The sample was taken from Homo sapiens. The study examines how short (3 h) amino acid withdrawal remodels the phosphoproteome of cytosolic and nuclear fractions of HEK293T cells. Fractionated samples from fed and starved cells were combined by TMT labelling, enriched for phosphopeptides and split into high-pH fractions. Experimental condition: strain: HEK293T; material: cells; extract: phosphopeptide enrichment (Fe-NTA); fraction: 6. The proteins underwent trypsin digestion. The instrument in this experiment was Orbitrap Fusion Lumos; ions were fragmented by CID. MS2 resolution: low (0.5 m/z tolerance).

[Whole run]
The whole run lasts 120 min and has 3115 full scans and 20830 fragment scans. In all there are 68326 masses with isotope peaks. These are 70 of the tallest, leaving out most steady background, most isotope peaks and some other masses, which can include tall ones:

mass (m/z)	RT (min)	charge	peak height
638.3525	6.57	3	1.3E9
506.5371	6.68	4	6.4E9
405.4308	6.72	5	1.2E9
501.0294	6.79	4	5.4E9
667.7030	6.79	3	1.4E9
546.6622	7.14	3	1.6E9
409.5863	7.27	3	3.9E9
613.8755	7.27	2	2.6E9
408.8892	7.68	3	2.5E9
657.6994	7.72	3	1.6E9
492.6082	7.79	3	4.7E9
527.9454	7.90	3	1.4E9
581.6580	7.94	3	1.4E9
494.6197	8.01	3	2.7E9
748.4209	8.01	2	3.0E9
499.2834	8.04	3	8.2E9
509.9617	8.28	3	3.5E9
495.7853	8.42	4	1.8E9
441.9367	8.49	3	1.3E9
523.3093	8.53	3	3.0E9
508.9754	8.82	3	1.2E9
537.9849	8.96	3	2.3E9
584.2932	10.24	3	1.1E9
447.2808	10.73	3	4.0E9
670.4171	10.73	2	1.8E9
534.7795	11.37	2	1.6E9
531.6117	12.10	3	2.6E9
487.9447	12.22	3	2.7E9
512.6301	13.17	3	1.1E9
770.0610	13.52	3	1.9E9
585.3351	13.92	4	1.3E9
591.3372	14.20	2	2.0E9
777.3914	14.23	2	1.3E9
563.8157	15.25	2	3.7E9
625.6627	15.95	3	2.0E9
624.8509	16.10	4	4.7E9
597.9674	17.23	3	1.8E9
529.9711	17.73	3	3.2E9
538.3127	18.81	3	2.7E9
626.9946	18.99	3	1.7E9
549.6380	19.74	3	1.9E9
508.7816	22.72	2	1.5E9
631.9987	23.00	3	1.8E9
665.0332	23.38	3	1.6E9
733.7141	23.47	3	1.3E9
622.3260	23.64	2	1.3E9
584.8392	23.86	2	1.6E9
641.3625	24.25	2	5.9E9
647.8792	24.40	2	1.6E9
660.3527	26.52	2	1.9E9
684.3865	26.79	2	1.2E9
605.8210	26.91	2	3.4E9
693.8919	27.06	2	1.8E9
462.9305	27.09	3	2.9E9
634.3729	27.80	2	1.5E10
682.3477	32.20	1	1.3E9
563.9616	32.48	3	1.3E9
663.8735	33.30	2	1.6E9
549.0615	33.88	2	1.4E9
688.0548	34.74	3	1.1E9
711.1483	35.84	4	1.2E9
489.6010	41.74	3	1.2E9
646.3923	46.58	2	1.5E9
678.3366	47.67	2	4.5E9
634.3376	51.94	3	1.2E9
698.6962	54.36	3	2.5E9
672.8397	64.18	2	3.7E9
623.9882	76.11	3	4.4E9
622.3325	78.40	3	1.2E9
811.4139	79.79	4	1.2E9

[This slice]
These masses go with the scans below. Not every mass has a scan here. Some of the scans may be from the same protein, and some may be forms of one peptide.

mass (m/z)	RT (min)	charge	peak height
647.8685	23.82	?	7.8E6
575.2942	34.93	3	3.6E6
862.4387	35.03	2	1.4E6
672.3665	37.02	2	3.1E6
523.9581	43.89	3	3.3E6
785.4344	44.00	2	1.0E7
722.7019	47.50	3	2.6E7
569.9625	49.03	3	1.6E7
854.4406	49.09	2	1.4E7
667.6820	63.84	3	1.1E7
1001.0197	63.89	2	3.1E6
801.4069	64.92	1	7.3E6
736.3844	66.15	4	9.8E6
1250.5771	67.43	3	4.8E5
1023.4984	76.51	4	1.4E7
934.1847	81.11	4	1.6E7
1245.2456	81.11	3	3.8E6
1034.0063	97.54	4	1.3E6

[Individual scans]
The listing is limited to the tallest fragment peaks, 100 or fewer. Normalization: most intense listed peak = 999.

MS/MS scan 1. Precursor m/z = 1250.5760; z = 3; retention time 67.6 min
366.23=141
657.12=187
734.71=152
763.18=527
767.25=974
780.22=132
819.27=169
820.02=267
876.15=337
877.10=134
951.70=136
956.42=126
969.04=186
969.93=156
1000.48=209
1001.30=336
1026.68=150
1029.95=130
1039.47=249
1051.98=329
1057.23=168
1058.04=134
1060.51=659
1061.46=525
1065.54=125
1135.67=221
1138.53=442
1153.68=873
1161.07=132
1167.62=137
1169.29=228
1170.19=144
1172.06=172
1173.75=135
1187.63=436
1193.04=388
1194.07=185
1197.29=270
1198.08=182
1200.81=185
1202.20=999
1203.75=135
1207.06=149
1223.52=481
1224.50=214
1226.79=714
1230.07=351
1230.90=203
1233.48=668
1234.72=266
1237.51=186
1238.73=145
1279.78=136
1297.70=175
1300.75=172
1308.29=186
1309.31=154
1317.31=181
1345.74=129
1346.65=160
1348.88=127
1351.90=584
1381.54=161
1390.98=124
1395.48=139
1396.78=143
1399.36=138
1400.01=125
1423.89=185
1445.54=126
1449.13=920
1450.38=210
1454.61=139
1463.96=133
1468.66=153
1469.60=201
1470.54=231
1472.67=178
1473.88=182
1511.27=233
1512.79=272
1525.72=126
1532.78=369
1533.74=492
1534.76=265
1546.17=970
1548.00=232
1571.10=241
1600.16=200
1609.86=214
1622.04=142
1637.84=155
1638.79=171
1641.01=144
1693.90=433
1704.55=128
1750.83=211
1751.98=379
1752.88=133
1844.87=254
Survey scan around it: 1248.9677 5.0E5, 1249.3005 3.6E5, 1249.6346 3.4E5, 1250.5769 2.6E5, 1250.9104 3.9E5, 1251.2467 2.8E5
Identified fragments: b11(2+) = 763.18; b13(2+) = 876.15; y6-17 = 956.42; b15(2+) = 969.04; y15(2+) = 1000.48; b7 = 1039.47; y16(2+) = 1057.23; y7 = 1060.51; y7 13C = 1061.46; b8 = 1138.53; y19-98(2+) = 1193.04; b19(2+) = 1207.06; y8 = 1223.52; y8 13C = 1224.50; b21(2+) = 1345.74; b10 or y22-18(2+) = 1396.78; y11 = 1532.78; b12 = 1637.84; b27-98(2+) = 1638.79; b13 = 1750.83; y14-98 = 1844.87
Proposed peptide: (tmt)-DIDHETVVEEQIIGENS(ph)PPDYSEYM(ox)TGK(tmt) (99%)
Source protein: Transcriptional repressor protein YY1 (YY1, P25490)

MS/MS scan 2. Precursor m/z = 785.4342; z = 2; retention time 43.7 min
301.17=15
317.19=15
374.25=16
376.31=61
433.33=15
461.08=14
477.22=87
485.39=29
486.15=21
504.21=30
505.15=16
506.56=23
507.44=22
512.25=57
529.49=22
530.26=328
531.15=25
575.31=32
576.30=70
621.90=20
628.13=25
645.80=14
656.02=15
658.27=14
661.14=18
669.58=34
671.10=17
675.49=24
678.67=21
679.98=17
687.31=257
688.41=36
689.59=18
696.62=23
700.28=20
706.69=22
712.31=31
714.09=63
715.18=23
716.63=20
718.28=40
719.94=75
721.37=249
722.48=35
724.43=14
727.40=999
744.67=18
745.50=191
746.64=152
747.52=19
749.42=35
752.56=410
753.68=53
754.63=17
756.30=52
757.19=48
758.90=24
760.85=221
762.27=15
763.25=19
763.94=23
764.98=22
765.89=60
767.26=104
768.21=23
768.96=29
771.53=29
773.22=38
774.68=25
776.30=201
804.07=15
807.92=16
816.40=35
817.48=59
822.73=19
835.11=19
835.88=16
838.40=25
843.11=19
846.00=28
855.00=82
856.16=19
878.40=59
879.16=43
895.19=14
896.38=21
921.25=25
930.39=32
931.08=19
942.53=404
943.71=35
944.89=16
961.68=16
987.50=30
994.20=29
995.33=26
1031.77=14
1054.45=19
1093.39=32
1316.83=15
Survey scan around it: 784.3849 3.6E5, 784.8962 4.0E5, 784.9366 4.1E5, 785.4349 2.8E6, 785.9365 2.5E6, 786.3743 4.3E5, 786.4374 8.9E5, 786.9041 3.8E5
Identified fragments: y1 = 376.31; y2 = 477.22; b4-98 = 530.26; b4-98 13C = 531.15; y3 = 576.30; b4 = 628.13; y4 = 675.49; p-18(2+) = 776.30; b6 = 838.40; b8-98 = 896.38; y7 = 942.53; y7 13C = 943.71; b9 = 1093.39
Proposed peptide: (tmt)-SGSS(ph)PLGVVTK(tmt) (95%)
Source protein: Zinc finger protein 516 (ZNF516, Q92618)

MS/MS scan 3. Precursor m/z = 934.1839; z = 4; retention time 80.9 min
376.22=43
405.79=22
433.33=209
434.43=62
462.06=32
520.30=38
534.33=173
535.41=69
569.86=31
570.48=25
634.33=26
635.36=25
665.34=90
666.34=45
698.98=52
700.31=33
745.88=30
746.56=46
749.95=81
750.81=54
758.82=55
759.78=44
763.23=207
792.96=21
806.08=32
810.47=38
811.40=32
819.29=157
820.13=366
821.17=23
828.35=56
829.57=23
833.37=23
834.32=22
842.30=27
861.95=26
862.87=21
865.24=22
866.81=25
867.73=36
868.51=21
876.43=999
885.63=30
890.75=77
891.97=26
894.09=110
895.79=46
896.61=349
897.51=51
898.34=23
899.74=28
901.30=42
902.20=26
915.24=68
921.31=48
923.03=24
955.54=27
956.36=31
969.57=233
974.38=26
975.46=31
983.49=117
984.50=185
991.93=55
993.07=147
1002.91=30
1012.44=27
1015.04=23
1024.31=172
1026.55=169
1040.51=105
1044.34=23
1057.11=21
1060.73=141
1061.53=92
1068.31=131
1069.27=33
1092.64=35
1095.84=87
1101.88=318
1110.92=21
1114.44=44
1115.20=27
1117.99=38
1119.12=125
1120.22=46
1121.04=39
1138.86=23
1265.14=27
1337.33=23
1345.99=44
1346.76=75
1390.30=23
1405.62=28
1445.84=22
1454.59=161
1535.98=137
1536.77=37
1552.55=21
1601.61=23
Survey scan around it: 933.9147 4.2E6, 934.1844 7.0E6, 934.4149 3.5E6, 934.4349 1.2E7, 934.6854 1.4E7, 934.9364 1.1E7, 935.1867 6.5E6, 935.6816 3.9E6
Identified fragments: y1 = 376.22; y2 = 433.33; y2 13C = 434.43; y3 = 534.33; y3 13C = 535.41; y4 = 665.34; y4 13C = 666.34; b11(2+) = 763.23; b12(2+) = 819.29; y5 = 828.35; b13(2+) = 876.43; y15-18(2+) = 983.49; b17-98(2+) = 1060.73
Proposed peptide: (tmt)-DIDHETVVEEQIIGENS(ph)PPDYSEYMTGK(tmt) (85%); alternatively (tmt)-DIDHETVVEEQIIGENSPPDY(ph)SEYMTGK(tmt) (10%); alternatively (tmt)-DIDHETVVEEQIIGENSPPDYS(ph)EYMTGK(tmt) (5%)
These differ only in where the modification sits.
Source protein: Transcriptional repressor protein YY1 (YY1, P25490)

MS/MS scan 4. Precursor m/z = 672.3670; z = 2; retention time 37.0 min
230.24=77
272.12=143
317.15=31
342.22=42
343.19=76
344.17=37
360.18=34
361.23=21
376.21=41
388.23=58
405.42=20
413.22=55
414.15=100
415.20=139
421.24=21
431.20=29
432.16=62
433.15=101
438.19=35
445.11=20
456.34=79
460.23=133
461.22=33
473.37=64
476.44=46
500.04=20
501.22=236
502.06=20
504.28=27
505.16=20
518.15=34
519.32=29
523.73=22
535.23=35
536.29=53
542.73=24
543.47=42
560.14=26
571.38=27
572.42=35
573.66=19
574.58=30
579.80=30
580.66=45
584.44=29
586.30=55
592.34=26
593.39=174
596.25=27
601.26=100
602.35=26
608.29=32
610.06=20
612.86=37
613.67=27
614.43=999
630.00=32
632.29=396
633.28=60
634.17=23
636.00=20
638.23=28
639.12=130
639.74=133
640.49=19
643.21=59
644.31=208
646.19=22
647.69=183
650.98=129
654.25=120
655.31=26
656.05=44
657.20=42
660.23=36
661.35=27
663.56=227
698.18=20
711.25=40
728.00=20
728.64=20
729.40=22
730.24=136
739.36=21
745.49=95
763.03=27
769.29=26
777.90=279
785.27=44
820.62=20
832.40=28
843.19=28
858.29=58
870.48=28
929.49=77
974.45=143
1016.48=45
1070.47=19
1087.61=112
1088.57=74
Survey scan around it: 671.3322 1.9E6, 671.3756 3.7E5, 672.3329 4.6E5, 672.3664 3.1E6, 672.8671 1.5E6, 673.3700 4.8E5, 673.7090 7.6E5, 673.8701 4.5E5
Identified fragments: y2 = 272.12; a2 = 360.18; b2 = 388.23; y4-98 = 438.19; a3 = 473.37; b3 = 501.22; b3 13C = 502.06; y4-18 = 518.15; y5-98 = 535.23; y4 = 536.29; a4 = 586.30; b4-18 = 596.25; b4 = 614.43; y6-98 = 632.29; p-18(2+) = 663.56; b5 = 711.25; y6 = 730.24; y7-98 = 745.49; y9-98 = 929.49; b8-98 = 974.45
Proposed peptide: (tmt)-SALLPPPS(ph)PR (99%)
Source protein: Striated muscle preferentially expressed protein kinase (SPEG, Q15772)

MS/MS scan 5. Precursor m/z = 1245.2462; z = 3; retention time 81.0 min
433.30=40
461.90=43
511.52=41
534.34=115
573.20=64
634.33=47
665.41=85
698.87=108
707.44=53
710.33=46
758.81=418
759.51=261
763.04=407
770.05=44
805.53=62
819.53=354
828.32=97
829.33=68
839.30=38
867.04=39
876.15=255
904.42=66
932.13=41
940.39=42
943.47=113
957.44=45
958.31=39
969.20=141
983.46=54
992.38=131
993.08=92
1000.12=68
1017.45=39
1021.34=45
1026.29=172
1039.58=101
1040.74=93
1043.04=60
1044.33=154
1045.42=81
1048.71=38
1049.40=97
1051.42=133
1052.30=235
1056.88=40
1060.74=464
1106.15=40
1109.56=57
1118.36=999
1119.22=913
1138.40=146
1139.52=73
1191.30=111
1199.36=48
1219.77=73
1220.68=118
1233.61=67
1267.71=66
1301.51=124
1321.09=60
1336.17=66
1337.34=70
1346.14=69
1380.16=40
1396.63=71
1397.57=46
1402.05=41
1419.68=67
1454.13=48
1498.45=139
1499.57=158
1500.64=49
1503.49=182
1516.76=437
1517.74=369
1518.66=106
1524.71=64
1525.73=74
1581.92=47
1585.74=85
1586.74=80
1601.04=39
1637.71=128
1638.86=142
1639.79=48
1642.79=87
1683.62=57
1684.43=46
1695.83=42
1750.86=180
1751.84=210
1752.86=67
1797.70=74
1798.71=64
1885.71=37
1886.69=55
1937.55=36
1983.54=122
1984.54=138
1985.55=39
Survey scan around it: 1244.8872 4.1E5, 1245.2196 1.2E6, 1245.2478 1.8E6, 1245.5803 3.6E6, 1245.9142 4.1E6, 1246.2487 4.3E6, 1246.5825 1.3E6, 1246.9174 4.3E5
Same neutral mass as scan 3, in a different charge state and at about the same time. Shared peaks include scan 3's b11(2+), b12(2+), b13(2+), y2, y3, y4 and y5.
Identified fragments: y2 = 433.30; y3 = 534.34; b3 = 573.20; b9(2+) = 634.33; y4 = 665.41; b10(2+) = 698.87; y11(2+) = 758.81; b11(2+) = 763.04; b12(2+) = 819.53; y5 = 828.32; b5 = 839.30; b13(2+) = 876.15; b14(2+) = 904.42; y15-98(2+) = 943.47; y6 = 957.44; b15(2+) = 969.20; y15(2+) = 992.38; y16-98(2+) = 1000.12; b7-18 = 1021.34; b16(2+) or y7-18 = 1026.29; b7 = 1039.58; y7 = 1044.33; y7 13C = 1045.42; y16(2+) = 1049.40; b17-98(2+) = 1060.74; b8 = 1138.40; b8 13C = 1139.52; b9 = 1267.71; b10 = 1396.63; y10 = 1419.68; y11-17 = 1499.57; y11-17 13C = 1500.64; y24-18(2+) = 1503.49; y11 = 1516.76; y11 13C = 1517.74; b11 = 1524.71; b11 13C = 1525.73; y12-98 = 1585.74; y12-98 13C = 1586.74; b12 = 1637.71; y26(2+) = 1638.86; y12 = 1683.62; y12 13C = 1684.43; b13 = 1750.86; b13 13C = 1751.84; y13 = 1797.70; y13 13C = 1798.71; y15-98 = 1885.71; y15 = 1983.54; y15 13C = 1984.54
Proposed peptide: (tmt)-DIDHETVVEEQIIGENS(ph)PPDYSEYMTGK(tmt) (99%)
Source protein: Transcriptional repressor protein YY1 (YY1, P25490)

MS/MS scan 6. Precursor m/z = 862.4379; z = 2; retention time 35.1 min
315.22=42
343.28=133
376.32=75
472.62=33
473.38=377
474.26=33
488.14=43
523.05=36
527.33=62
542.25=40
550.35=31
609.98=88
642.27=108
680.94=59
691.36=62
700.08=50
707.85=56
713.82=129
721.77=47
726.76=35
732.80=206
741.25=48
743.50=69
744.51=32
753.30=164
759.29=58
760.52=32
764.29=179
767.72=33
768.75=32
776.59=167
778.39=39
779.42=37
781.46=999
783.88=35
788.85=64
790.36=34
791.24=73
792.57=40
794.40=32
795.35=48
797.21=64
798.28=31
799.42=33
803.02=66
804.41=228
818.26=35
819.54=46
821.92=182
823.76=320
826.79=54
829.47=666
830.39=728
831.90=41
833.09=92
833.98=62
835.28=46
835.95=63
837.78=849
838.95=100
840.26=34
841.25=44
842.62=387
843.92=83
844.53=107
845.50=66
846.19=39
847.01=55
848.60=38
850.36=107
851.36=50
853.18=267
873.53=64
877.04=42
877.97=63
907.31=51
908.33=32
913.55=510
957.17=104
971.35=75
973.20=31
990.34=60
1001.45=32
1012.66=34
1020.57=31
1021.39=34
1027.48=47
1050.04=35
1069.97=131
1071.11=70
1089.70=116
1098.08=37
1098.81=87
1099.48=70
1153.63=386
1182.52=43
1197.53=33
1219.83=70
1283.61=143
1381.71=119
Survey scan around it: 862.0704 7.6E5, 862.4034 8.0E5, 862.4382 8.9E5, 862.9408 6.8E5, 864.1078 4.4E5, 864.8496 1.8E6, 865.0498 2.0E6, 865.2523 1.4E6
Identified fragments: a1 = 315.22; b1 = 343.28; y1 = 376.32; y2 = 473.38; y2 13C = 474.26; b3 = 527.33; b5 = 753.30; y5-98 = 776.59; b6 = 850.36; b6 13C = 851.36; y6-98 = 873.53; y8-98 = 1099.48; b9-98 = 1153.63; y8 = 1197.53; y10-98 = 1283.61; y10 = 1381.71
Proposed peptide: (tmt)-LPSPEPSM(ox)S(ph)PK(tmt) (80%); alternatively (tmt)-LPSPEPS(ph)M(ox)SPK(tmt) (20%)
These differ only in where the modification sits.
Source protein: Centriolar coiled-coil protein of 110 kDa (CCP110, O43303)

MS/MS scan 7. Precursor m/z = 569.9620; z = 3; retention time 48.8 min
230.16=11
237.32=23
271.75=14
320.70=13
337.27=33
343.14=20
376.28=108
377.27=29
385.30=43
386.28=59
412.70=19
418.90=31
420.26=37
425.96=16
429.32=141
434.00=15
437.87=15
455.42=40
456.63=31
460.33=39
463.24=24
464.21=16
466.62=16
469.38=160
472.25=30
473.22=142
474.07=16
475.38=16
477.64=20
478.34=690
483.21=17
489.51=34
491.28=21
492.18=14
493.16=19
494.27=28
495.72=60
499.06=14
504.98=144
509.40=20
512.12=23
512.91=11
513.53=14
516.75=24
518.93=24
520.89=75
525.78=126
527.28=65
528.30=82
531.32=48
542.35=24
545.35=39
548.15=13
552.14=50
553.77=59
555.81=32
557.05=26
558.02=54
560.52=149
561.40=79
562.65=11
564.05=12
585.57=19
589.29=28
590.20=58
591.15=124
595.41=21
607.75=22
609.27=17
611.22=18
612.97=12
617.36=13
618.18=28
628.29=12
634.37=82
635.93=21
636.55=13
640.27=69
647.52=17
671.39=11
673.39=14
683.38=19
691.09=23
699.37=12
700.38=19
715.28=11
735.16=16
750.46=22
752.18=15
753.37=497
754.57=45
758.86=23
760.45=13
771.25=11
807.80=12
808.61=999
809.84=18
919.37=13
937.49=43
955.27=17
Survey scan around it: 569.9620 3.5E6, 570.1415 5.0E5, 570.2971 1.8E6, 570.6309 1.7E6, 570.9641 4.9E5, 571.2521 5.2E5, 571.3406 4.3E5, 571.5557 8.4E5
Identified fragments: y4-98(2+) = 337.27; y1 = 376.28; y6-98(2+) = 429.32; b7(2+) or y6-18(2+) = 469.38; y2 = 473.22; y2 13C = 474.07; y6(2+) = 478.34; b8-18(2+) = 525.78; b3 = 527.28; y8(2+) = 591.15; y10-98(2+) = 634.37; y3 = 640.27; b5 = 753.37; b7 = 937.49
Proposed peptide: (tmt)-LPSPEPSMS(ph)PK(tmt) (99%)
Source protein: Centriolar coiled-coil protein of 110 kDa (CCP110, O43303)

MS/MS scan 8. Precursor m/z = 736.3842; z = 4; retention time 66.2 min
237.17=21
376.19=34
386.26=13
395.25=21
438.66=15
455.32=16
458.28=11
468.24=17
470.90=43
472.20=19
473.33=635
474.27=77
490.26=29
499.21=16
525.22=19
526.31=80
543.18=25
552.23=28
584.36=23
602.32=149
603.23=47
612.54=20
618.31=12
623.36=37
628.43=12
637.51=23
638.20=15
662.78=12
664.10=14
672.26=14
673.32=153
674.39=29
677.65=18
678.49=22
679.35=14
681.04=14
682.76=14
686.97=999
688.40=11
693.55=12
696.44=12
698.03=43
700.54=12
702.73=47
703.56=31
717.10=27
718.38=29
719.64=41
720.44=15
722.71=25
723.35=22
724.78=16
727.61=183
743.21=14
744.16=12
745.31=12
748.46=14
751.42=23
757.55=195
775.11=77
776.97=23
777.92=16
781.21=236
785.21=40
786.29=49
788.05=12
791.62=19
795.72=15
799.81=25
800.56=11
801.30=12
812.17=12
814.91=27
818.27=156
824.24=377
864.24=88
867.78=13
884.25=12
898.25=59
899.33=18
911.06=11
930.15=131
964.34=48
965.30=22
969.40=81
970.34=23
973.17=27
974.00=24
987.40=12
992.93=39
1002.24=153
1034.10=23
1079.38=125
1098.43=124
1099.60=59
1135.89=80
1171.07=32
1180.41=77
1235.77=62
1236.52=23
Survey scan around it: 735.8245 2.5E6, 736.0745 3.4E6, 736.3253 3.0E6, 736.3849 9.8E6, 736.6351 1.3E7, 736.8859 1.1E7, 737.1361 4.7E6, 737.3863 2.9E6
Identified fragments: y2(2+) = 237.17; y1 = 376.19; y7(2+) = 470.90; y2 = 473.33; y2 13C = 474.27; y3-18 = 584.36; y3 = 602.32; y3 13C = 603.23; y4 = 673.32; y4 13C = 674.39; b8(2+) = 686.97; b10(2+) = 799.81; b11(2+) = 864.24; b12(2+) = 930.15; b14(2+) = 1002.24; b16(2+) = 1079.38; b17(2+) = 1135.89; b18(2+) = 1171.07
Proposed peptide: (tmt)-SS(ph)PYGTLK(tmt)PEEMSGPGLAEPK(tmt) (55%); alternatively (tmt)-SSPY(ph)GTLK(tmt)PEEMSGPGLAEPK(tmt) (35%); alternatively (tmt)-S(ph)SPYGTLK(tmt)PEEMSGPGLAEPK(tmt) (10%)
These differ only in where the modification sits.
Source protein: Protein PRRC2B (PRRC2B, Q5JSZ5)

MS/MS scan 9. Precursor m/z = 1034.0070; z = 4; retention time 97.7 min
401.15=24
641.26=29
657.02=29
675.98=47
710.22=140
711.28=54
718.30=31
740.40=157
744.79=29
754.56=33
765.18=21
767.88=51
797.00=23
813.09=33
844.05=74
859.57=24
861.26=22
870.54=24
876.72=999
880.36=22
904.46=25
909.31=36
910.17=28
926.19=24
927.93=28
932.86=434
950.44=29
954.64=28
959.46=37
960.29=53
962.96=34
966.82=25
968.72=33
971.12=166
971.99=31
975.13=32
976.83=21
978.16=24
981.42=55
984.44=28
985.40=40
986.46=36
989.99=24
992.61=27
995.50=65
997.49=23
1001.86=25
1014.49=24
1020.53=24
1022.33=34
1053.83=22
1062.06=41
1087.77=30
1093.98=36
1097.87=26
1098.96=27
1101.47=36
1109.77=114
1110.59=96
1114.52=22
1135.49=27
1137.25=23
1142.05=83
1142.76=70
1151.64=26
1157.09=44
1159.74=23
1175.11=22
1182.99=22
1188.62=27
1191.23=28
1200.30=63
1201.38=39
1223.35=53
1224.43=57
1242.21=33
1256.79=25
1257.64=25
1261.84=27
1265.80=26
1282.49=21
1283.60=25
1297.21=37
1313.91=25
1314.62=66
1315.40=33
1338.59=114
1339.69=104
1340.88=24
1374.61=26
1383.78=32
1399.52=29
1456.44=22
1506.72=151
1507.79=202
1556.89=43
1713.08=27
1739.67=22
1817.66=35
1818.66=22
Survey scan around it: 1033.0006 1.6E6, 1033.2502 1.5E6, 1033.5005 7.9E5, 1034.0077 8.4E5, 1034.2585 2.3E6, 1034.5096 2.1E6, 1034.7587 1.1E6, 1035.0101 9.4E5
Identified fragments: y3 = 401.15; y6 = 710.22; y6 13C = 711.28; y18(3+) = 740.40; y21(3+) = 876.72; b6 = 880.36; y23(3+) = 932.86; y24(3+) = 971.12; b7 = 981.42; y18(2+) = 1109.77; b10 = 1338.59; b10 13C = 1339.69; b12 = 1506.72
Proposed peptide: (tmt)-AVSYDDTLEDPAPMT(ph)PPPSDMGSVPWK(tmt)PVIPER (70%); alternatively (tmt)-AVSYDDTLEDPAPMTPPPSDMGS(ph)VPWK(tmt)PVIPER (15%); alternatively (tmt)-AVSYDDTLEDPAPMTPPPS(ph)DMGSVPWK(tmt)PVIPER (10%)
These differ only in where the modification sits.
Source protein: Putative monooxygenase p33MONOX (KIAA1191, Q96A73)

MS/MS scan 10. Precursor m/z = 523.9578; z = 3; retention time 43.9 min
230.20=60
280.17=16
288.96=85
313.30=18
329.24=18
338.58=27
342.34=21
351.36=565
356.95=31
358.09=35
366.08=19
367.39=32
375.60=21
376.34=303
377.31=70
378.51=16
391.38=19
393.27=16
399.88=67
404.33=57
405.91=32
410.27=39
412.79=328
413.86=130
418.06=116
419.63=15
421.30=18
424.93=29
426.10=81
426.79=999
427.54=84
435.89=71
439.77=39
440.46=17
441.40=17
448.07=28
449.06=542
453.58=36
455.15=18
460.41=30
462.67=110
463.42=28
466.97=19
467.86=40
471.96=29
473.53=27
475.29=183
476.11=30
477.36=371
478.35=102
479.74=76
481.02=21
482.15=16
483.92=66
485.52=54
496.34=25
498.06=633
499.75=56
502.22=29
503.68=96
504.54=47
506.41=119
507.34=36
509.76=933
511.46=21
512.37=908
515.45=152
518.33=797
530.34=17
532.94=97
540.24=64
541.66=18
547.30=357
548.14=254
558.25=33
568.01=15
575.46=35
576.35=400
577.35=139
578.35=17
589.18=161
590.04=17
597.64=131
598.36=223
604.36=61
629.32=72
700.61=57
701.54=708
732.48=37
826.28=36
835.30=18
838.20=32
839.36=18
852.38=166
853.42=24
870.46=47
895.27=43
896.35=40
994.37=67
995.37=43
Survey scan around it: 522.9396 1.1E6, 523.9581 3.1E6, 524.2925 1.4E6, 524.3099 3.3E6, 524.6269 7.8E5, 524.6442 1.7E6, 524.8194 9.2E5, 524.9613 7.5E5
Same neutral mass as scan 2, in a different charge state and at about the same time. The peaks in common include that scan's y1, y2 and y3.
Identified fragments: y3(2+) = 288.96; y1 = 376.34; y1 13C = 377.31; b8-98(2+) = 449.06; y7(2+) = 471.96; y2 = 477.36; y2 13C = 478.35; b8(2+) = 498.06; y8-98(2+) = 506.41; p-18(3+) = 518.33; b9(2+) = 547.30; y3 = 576.35; y3 13C = 577.35; b10(2+) = 597.64; y5 = 732.48; b8 = 994.37; b8 13C = 995.37
Proposed peptide: (tmt)-SGSS(ph)PLGVVTK(tmt) (75%); alternatively (tmt)-SGS(ph)SPLGVVTK(tmt) (20%)
These differ only in where the modification sits.
Source protein: Zinc finger protein 516 (ZNF516, Q92618)

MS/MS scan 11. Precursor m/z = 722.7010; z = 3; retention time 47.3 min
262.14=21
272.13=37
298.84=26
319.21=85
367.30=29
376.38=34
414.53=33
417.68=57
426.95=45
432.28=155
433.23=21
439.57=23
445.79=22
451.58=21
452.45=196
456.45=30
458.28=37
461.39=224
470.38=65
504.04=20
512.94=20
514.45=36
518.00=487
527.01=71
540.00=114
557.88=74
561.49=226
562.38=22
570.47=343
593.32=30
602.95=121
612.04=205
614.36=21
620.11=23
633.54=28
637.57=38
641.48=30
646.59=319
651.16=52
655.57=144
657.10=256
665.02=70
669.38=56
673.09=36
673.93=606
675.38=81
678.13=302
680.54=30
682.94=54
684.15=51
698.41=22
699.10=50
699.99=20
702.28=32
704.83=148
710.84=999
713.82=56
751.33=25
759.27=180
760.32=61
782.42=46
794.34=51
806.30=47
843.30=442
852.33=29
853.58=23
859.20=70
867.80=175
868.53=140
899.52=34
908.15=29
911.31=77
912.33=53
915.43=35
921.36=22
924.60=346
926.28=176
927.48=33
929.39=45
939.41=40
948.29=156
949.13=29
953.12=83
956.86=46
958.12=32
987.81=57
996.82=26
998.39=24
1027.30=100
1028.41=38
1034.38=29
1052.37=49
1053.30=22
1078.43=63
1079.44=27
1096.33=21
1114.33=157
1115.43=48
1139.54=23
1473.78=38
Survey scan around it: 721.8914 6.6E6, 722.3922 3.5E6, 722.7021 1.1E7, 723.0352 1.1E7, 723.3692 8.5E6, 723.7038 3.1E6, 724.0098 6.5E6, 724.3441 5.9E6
Identified fragments: y2 = 262.14; y3 = 319.21; y4 = 432.28; y4 13C = 433.23; b7-18(2+) = 461.39; b9-18(2+) = 561.49; b9(2+) = 570.47; b3 = 593.32; b10-18(2+) = 612.04; y11(2+) = 614.36; b11-98(2+) = 655.57; b11(2+) = 704.83; b5 = 751.33; y7 = 759.27; y7 13C = 760.32; b6 = 852.33; b14(2+) = 867.80; b15(2+) = 924.60; y8 = 926.28; y9-98 = 929.39; b7 = 939.41; b16(2+) = 953.12; y9 = 1027.30; y9 13C = 1028.41; y10 = 1114.33; y10 13C = 1115.43; b9 = 1139.54
Proposed peptide: (tmt)-HIISATSLSTS(ph)PTELGSR (95%)
Source protein: Protein PRRC2B (PRRC2B, Q5JSZ5)

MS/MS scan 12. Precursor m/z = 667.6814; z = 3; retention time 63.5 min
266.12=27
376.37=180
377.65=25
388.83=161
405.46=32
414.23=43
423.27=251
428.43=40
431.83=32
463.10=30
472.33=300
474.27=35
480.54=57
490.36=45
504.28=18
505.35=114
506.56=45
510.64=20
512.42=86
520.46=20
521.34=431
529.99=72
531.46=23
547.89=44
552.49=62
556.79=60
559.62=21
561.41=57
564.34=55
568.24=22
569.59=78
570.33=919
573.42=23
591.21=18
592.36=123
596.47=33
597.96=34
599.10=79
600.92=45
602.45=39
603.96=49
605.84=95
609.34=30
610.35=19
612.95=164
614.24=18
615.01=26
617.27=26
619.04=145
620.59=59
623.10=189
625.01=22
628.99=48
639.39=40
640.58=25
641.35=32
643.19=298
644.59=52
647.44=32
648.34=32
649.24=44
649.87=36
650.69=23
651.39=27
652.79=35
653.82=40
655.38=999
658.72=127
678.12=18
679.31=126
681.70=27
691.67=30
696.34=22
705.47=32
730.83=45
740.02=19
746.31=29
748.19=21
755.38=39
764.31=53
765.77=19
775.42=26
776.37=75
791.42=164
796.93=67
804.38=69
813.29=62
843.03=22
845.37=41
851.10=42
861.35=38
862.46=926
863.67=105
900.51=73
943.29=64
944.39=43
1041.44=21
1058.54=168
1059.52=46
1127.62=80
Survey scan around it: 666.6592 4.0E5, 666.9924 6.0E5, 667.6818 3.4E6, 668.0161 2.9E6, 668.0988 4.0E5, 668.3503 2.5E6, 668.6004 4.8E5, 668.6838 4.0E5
Identified fragments: y1 = 376.37; y2 = 504.28; y7-18(2+) = 512.42; y7(2+) = 521.34; b9-98(2+) = 564.34; b10-98(2+) = 612.95; y13-98(2+) = 755.38; y5 = 775.42; b5 = 791.42; b6 = 862.46; y7 = 1041.44; b8 = 1058.54; b8 13C = 1059.52; b9-98 = 1127.62
Proposed peptide: (tmt)-YLLGDAPVS(ph)PSSQK(tmt) via the M+1 peak (90%)
Source protein: Telomeric repeat-binding factor 2-interacting protein 1 (TERF2IP, Q9NYB0)

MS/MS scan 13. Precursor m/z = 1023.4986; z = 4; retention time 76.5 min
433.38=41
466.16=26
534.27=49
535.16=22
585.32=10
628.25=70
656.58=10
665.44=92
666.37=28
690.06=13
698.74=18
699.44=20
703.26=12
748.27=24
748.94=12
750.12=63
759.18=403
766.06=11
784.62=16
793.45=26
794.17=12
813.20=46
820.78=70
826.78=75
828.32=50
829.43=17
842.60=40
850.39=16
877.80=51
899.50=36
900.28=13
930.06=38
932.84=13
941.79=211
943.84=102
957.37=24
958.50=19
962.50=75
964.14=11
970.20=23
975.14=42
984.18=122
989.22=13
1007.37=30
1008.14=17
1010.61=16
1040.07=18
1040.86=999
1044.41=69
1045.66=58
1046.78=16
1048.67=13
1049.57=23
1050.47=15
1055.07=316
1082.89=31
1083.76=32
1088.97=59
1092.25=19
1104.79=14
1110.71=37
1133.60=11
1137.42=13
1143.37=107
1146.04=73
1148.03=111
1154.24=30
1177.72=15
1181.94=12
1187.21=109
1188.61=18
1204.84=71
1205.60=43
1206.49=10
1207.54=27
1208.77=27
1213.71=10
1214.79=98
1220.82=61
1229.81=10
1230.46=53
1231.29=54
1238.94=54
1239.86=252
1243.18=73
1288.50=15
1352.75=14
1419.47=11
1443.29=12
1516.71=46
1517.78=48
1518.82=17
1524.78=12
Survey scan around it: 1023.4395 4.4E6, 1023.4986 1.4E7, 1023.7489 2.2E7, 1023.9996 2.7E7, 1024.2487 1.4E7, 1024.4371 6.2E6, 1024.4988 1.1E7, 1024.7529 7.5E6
Compared with scan 5, this peptide measures about 357.25 Da heavier. Recurring here: scan 5's y2, y4, y5, y6, y7, y11 and y11(2+). Shifted by that mass, divided by the ion's charge: that scan's b9(2+) to 813.20 (b10(2+) here), b11(2+) to 941.79 (b12(2+) here), b13(2+) to 1055.07 (b14(2+) here), b15(2+) to 1148.03 (b16(2+) here).
Identified fragments: y2 = 433.38; y4 = 665.44; y4 13C = 666.37; y11(2+) = 759.18; y12-98(2+) = 793.45; b10(2+) = 813.20; y5 = 828.32; y5 13C = 829.43; y13(2+) = 899.50; b12(2+) = 941.79; y15-98(2+) = 943.84; y6 = 957.37; y6 13C = 958.50; b22-98(3+) or y15-17(2+) = 984.18; y7 = 1044.41; b14(2+) = 1055.07; b25(3+) = 1143.37; b16(2+) = 1148.03; b17(2+) = 1204.84; y8 = 1207.54; y11 = 1516.71; y11 13C = 1517.78
Proposed peptide: (tmt)-K(tmt)DIDHETVVEEQIIGENS(ph)PPDYSEYMTGK(tmt) (98%)
Source protein: Transcriptional repressor protein YY1 (YY1, P25490)

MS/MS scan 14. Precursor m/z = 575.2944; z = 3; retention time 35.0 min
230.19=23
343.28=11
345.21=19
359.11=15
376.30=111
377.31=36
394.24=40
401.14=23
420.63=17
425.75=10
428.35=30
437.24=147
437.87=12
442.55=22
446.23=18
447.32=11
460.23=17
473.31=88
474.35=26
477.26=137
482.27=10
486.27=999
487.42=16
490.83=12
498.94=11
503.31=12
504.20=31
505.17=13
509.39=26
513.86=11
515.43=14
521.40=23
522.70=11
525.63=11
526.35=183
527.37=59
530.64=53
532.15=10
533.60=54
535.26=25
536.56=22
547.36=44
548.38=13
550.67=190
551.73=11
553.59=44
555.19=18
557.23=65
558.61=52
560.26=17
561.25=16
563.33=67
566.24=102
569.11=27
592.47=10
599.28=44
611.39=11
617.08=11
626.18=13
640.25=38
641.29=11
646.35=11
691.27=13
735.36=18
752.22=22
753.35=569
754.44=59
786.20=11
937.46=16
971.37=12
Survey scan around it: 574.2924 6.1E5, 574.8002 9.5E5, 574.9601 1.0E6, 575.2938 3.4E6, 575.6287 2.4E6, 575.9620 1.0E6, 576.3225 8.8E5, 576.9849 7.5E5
Against scan 7, the neutral mass is about 16.00 Da heavier. Recurring here: that scan's b3, b5, y1, y2 and y3. Shifted by that mass, divided by the ion's charge: scan 7's y6(2+) to 486.27, y8(2+) to 599.28.
Identified fragments: y1 = 376.30; y4(2+) = 394.24; y6-98(2+) = 437.24; y2 = 473.31; y2 13C = 474.35; y6-18(2+) = 477.26; y6(2+) = 486.27; b3-18 = 509.39; b3 = 527.37; y7(2+) = 550.67; y8(2+) = 599.28; y3 = 640.25; y3 13C = 641.29; b5 = 753.35; b5 13C = 754.44
Proposed peptide: (tmt)-LPSPEPSM(ox)S(ph)PK(tmt) (95%)
Source protein: Centriolar coiled-coil protein of 110 kDa (CCP110, O43303)

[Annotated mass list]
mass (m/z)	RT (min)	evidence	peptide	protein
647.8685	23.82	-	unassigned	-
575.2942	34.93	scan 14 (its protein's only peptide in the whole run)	(tmt)-LPSPEPSM(ox)S(ph)PK(tmt)	CCP110 (rests on one peptide)
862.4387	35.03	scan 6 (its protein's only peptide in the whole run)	(tmt)-LPSPEPSM(ox)S(ph)PK(tmt) (site uncertain)	CCP110 (rests on one peptide)
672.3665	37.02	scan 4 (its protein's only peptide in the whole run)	(tmt)-SALLPPPS(ph)PR	SPEG (rests on one peptide)
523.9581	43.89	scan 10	(tmt)-SGSS(ph)PLGVVTK(tmt) (site uncertain)	ZNF516
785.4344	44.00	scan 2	(tmt)-SGSS(ph)PLGVVTK(tmt)	ZNF516
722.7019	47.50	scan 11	(tmt)-HIISATSLSTS(ph)PTELGSR	PRRC2B
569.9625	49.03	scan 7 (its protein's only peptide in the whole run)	(tmt)-LPSPEPSMS(ph)PK(tmt)	CCP110 (rests on one peptide)
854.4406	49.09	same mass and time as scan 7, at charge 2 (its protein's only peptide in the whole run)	(tmt)-LPSPEPSMS(ph)PK(tmt)	CCP110 (rests on one peptide)
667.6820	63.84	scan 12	(tmt)-YLLGDAPVS(ph)PSSQK(tmt) via the M+1 peak	TERF2IP
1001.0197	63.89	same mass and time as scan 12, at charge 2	(tmt)-YLLGDAPVS(ph)PSSQK(tmt) via the M+1 peak	TERF2IP
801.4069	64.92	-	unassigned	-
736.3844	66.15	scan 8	(tmt)-SS(ph)PYGTLK(tmt)PEEMSGPGLAEPK(tmt) (site uncertain)	PRRC2B
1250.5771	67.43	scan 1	(tmt)-DIDHETVVEEQIIGENS(ph)PPDYSEYM(ox)TGK(tmt)	YY1
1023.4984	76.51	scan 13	(tmt)-K(tmt)DIDHETVVEEQIIGENS(ph)PPDYSEYMTGK(tmt)	YY1
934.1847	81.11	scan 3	(tmt)-DIDHETVVEEQIIGENS(ph)PPDYSEYMTGK(tmt) (site uncertain)	YY1
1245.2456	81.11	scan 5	(tmt)-DIDHETVVEEQIIGENS(ph)PPDYSEYMTGK(tmt)	YY1
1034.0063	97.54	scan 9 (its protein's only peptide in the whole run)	(tmt)-AVSYDDTLEDPAPMT(ph)PPPSDMGSVPWK(tmt)PVIPER (site uncertain)	KIAA1191 (rests on one peptide)

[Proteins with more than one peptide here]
- Scans 1, 3, 5 and 13: 2 peptides of Transcriptional repressor protein YY1 (YY1, P25490). These scans cover residues 230-258 of its 414 residues.
- Scans 8 and 11: 2 peptides of Protein PRRC2B (PRRC2B, Q5JSZ5). These scans cover residues 216-233 and 1690-1710 of its 2229 residues.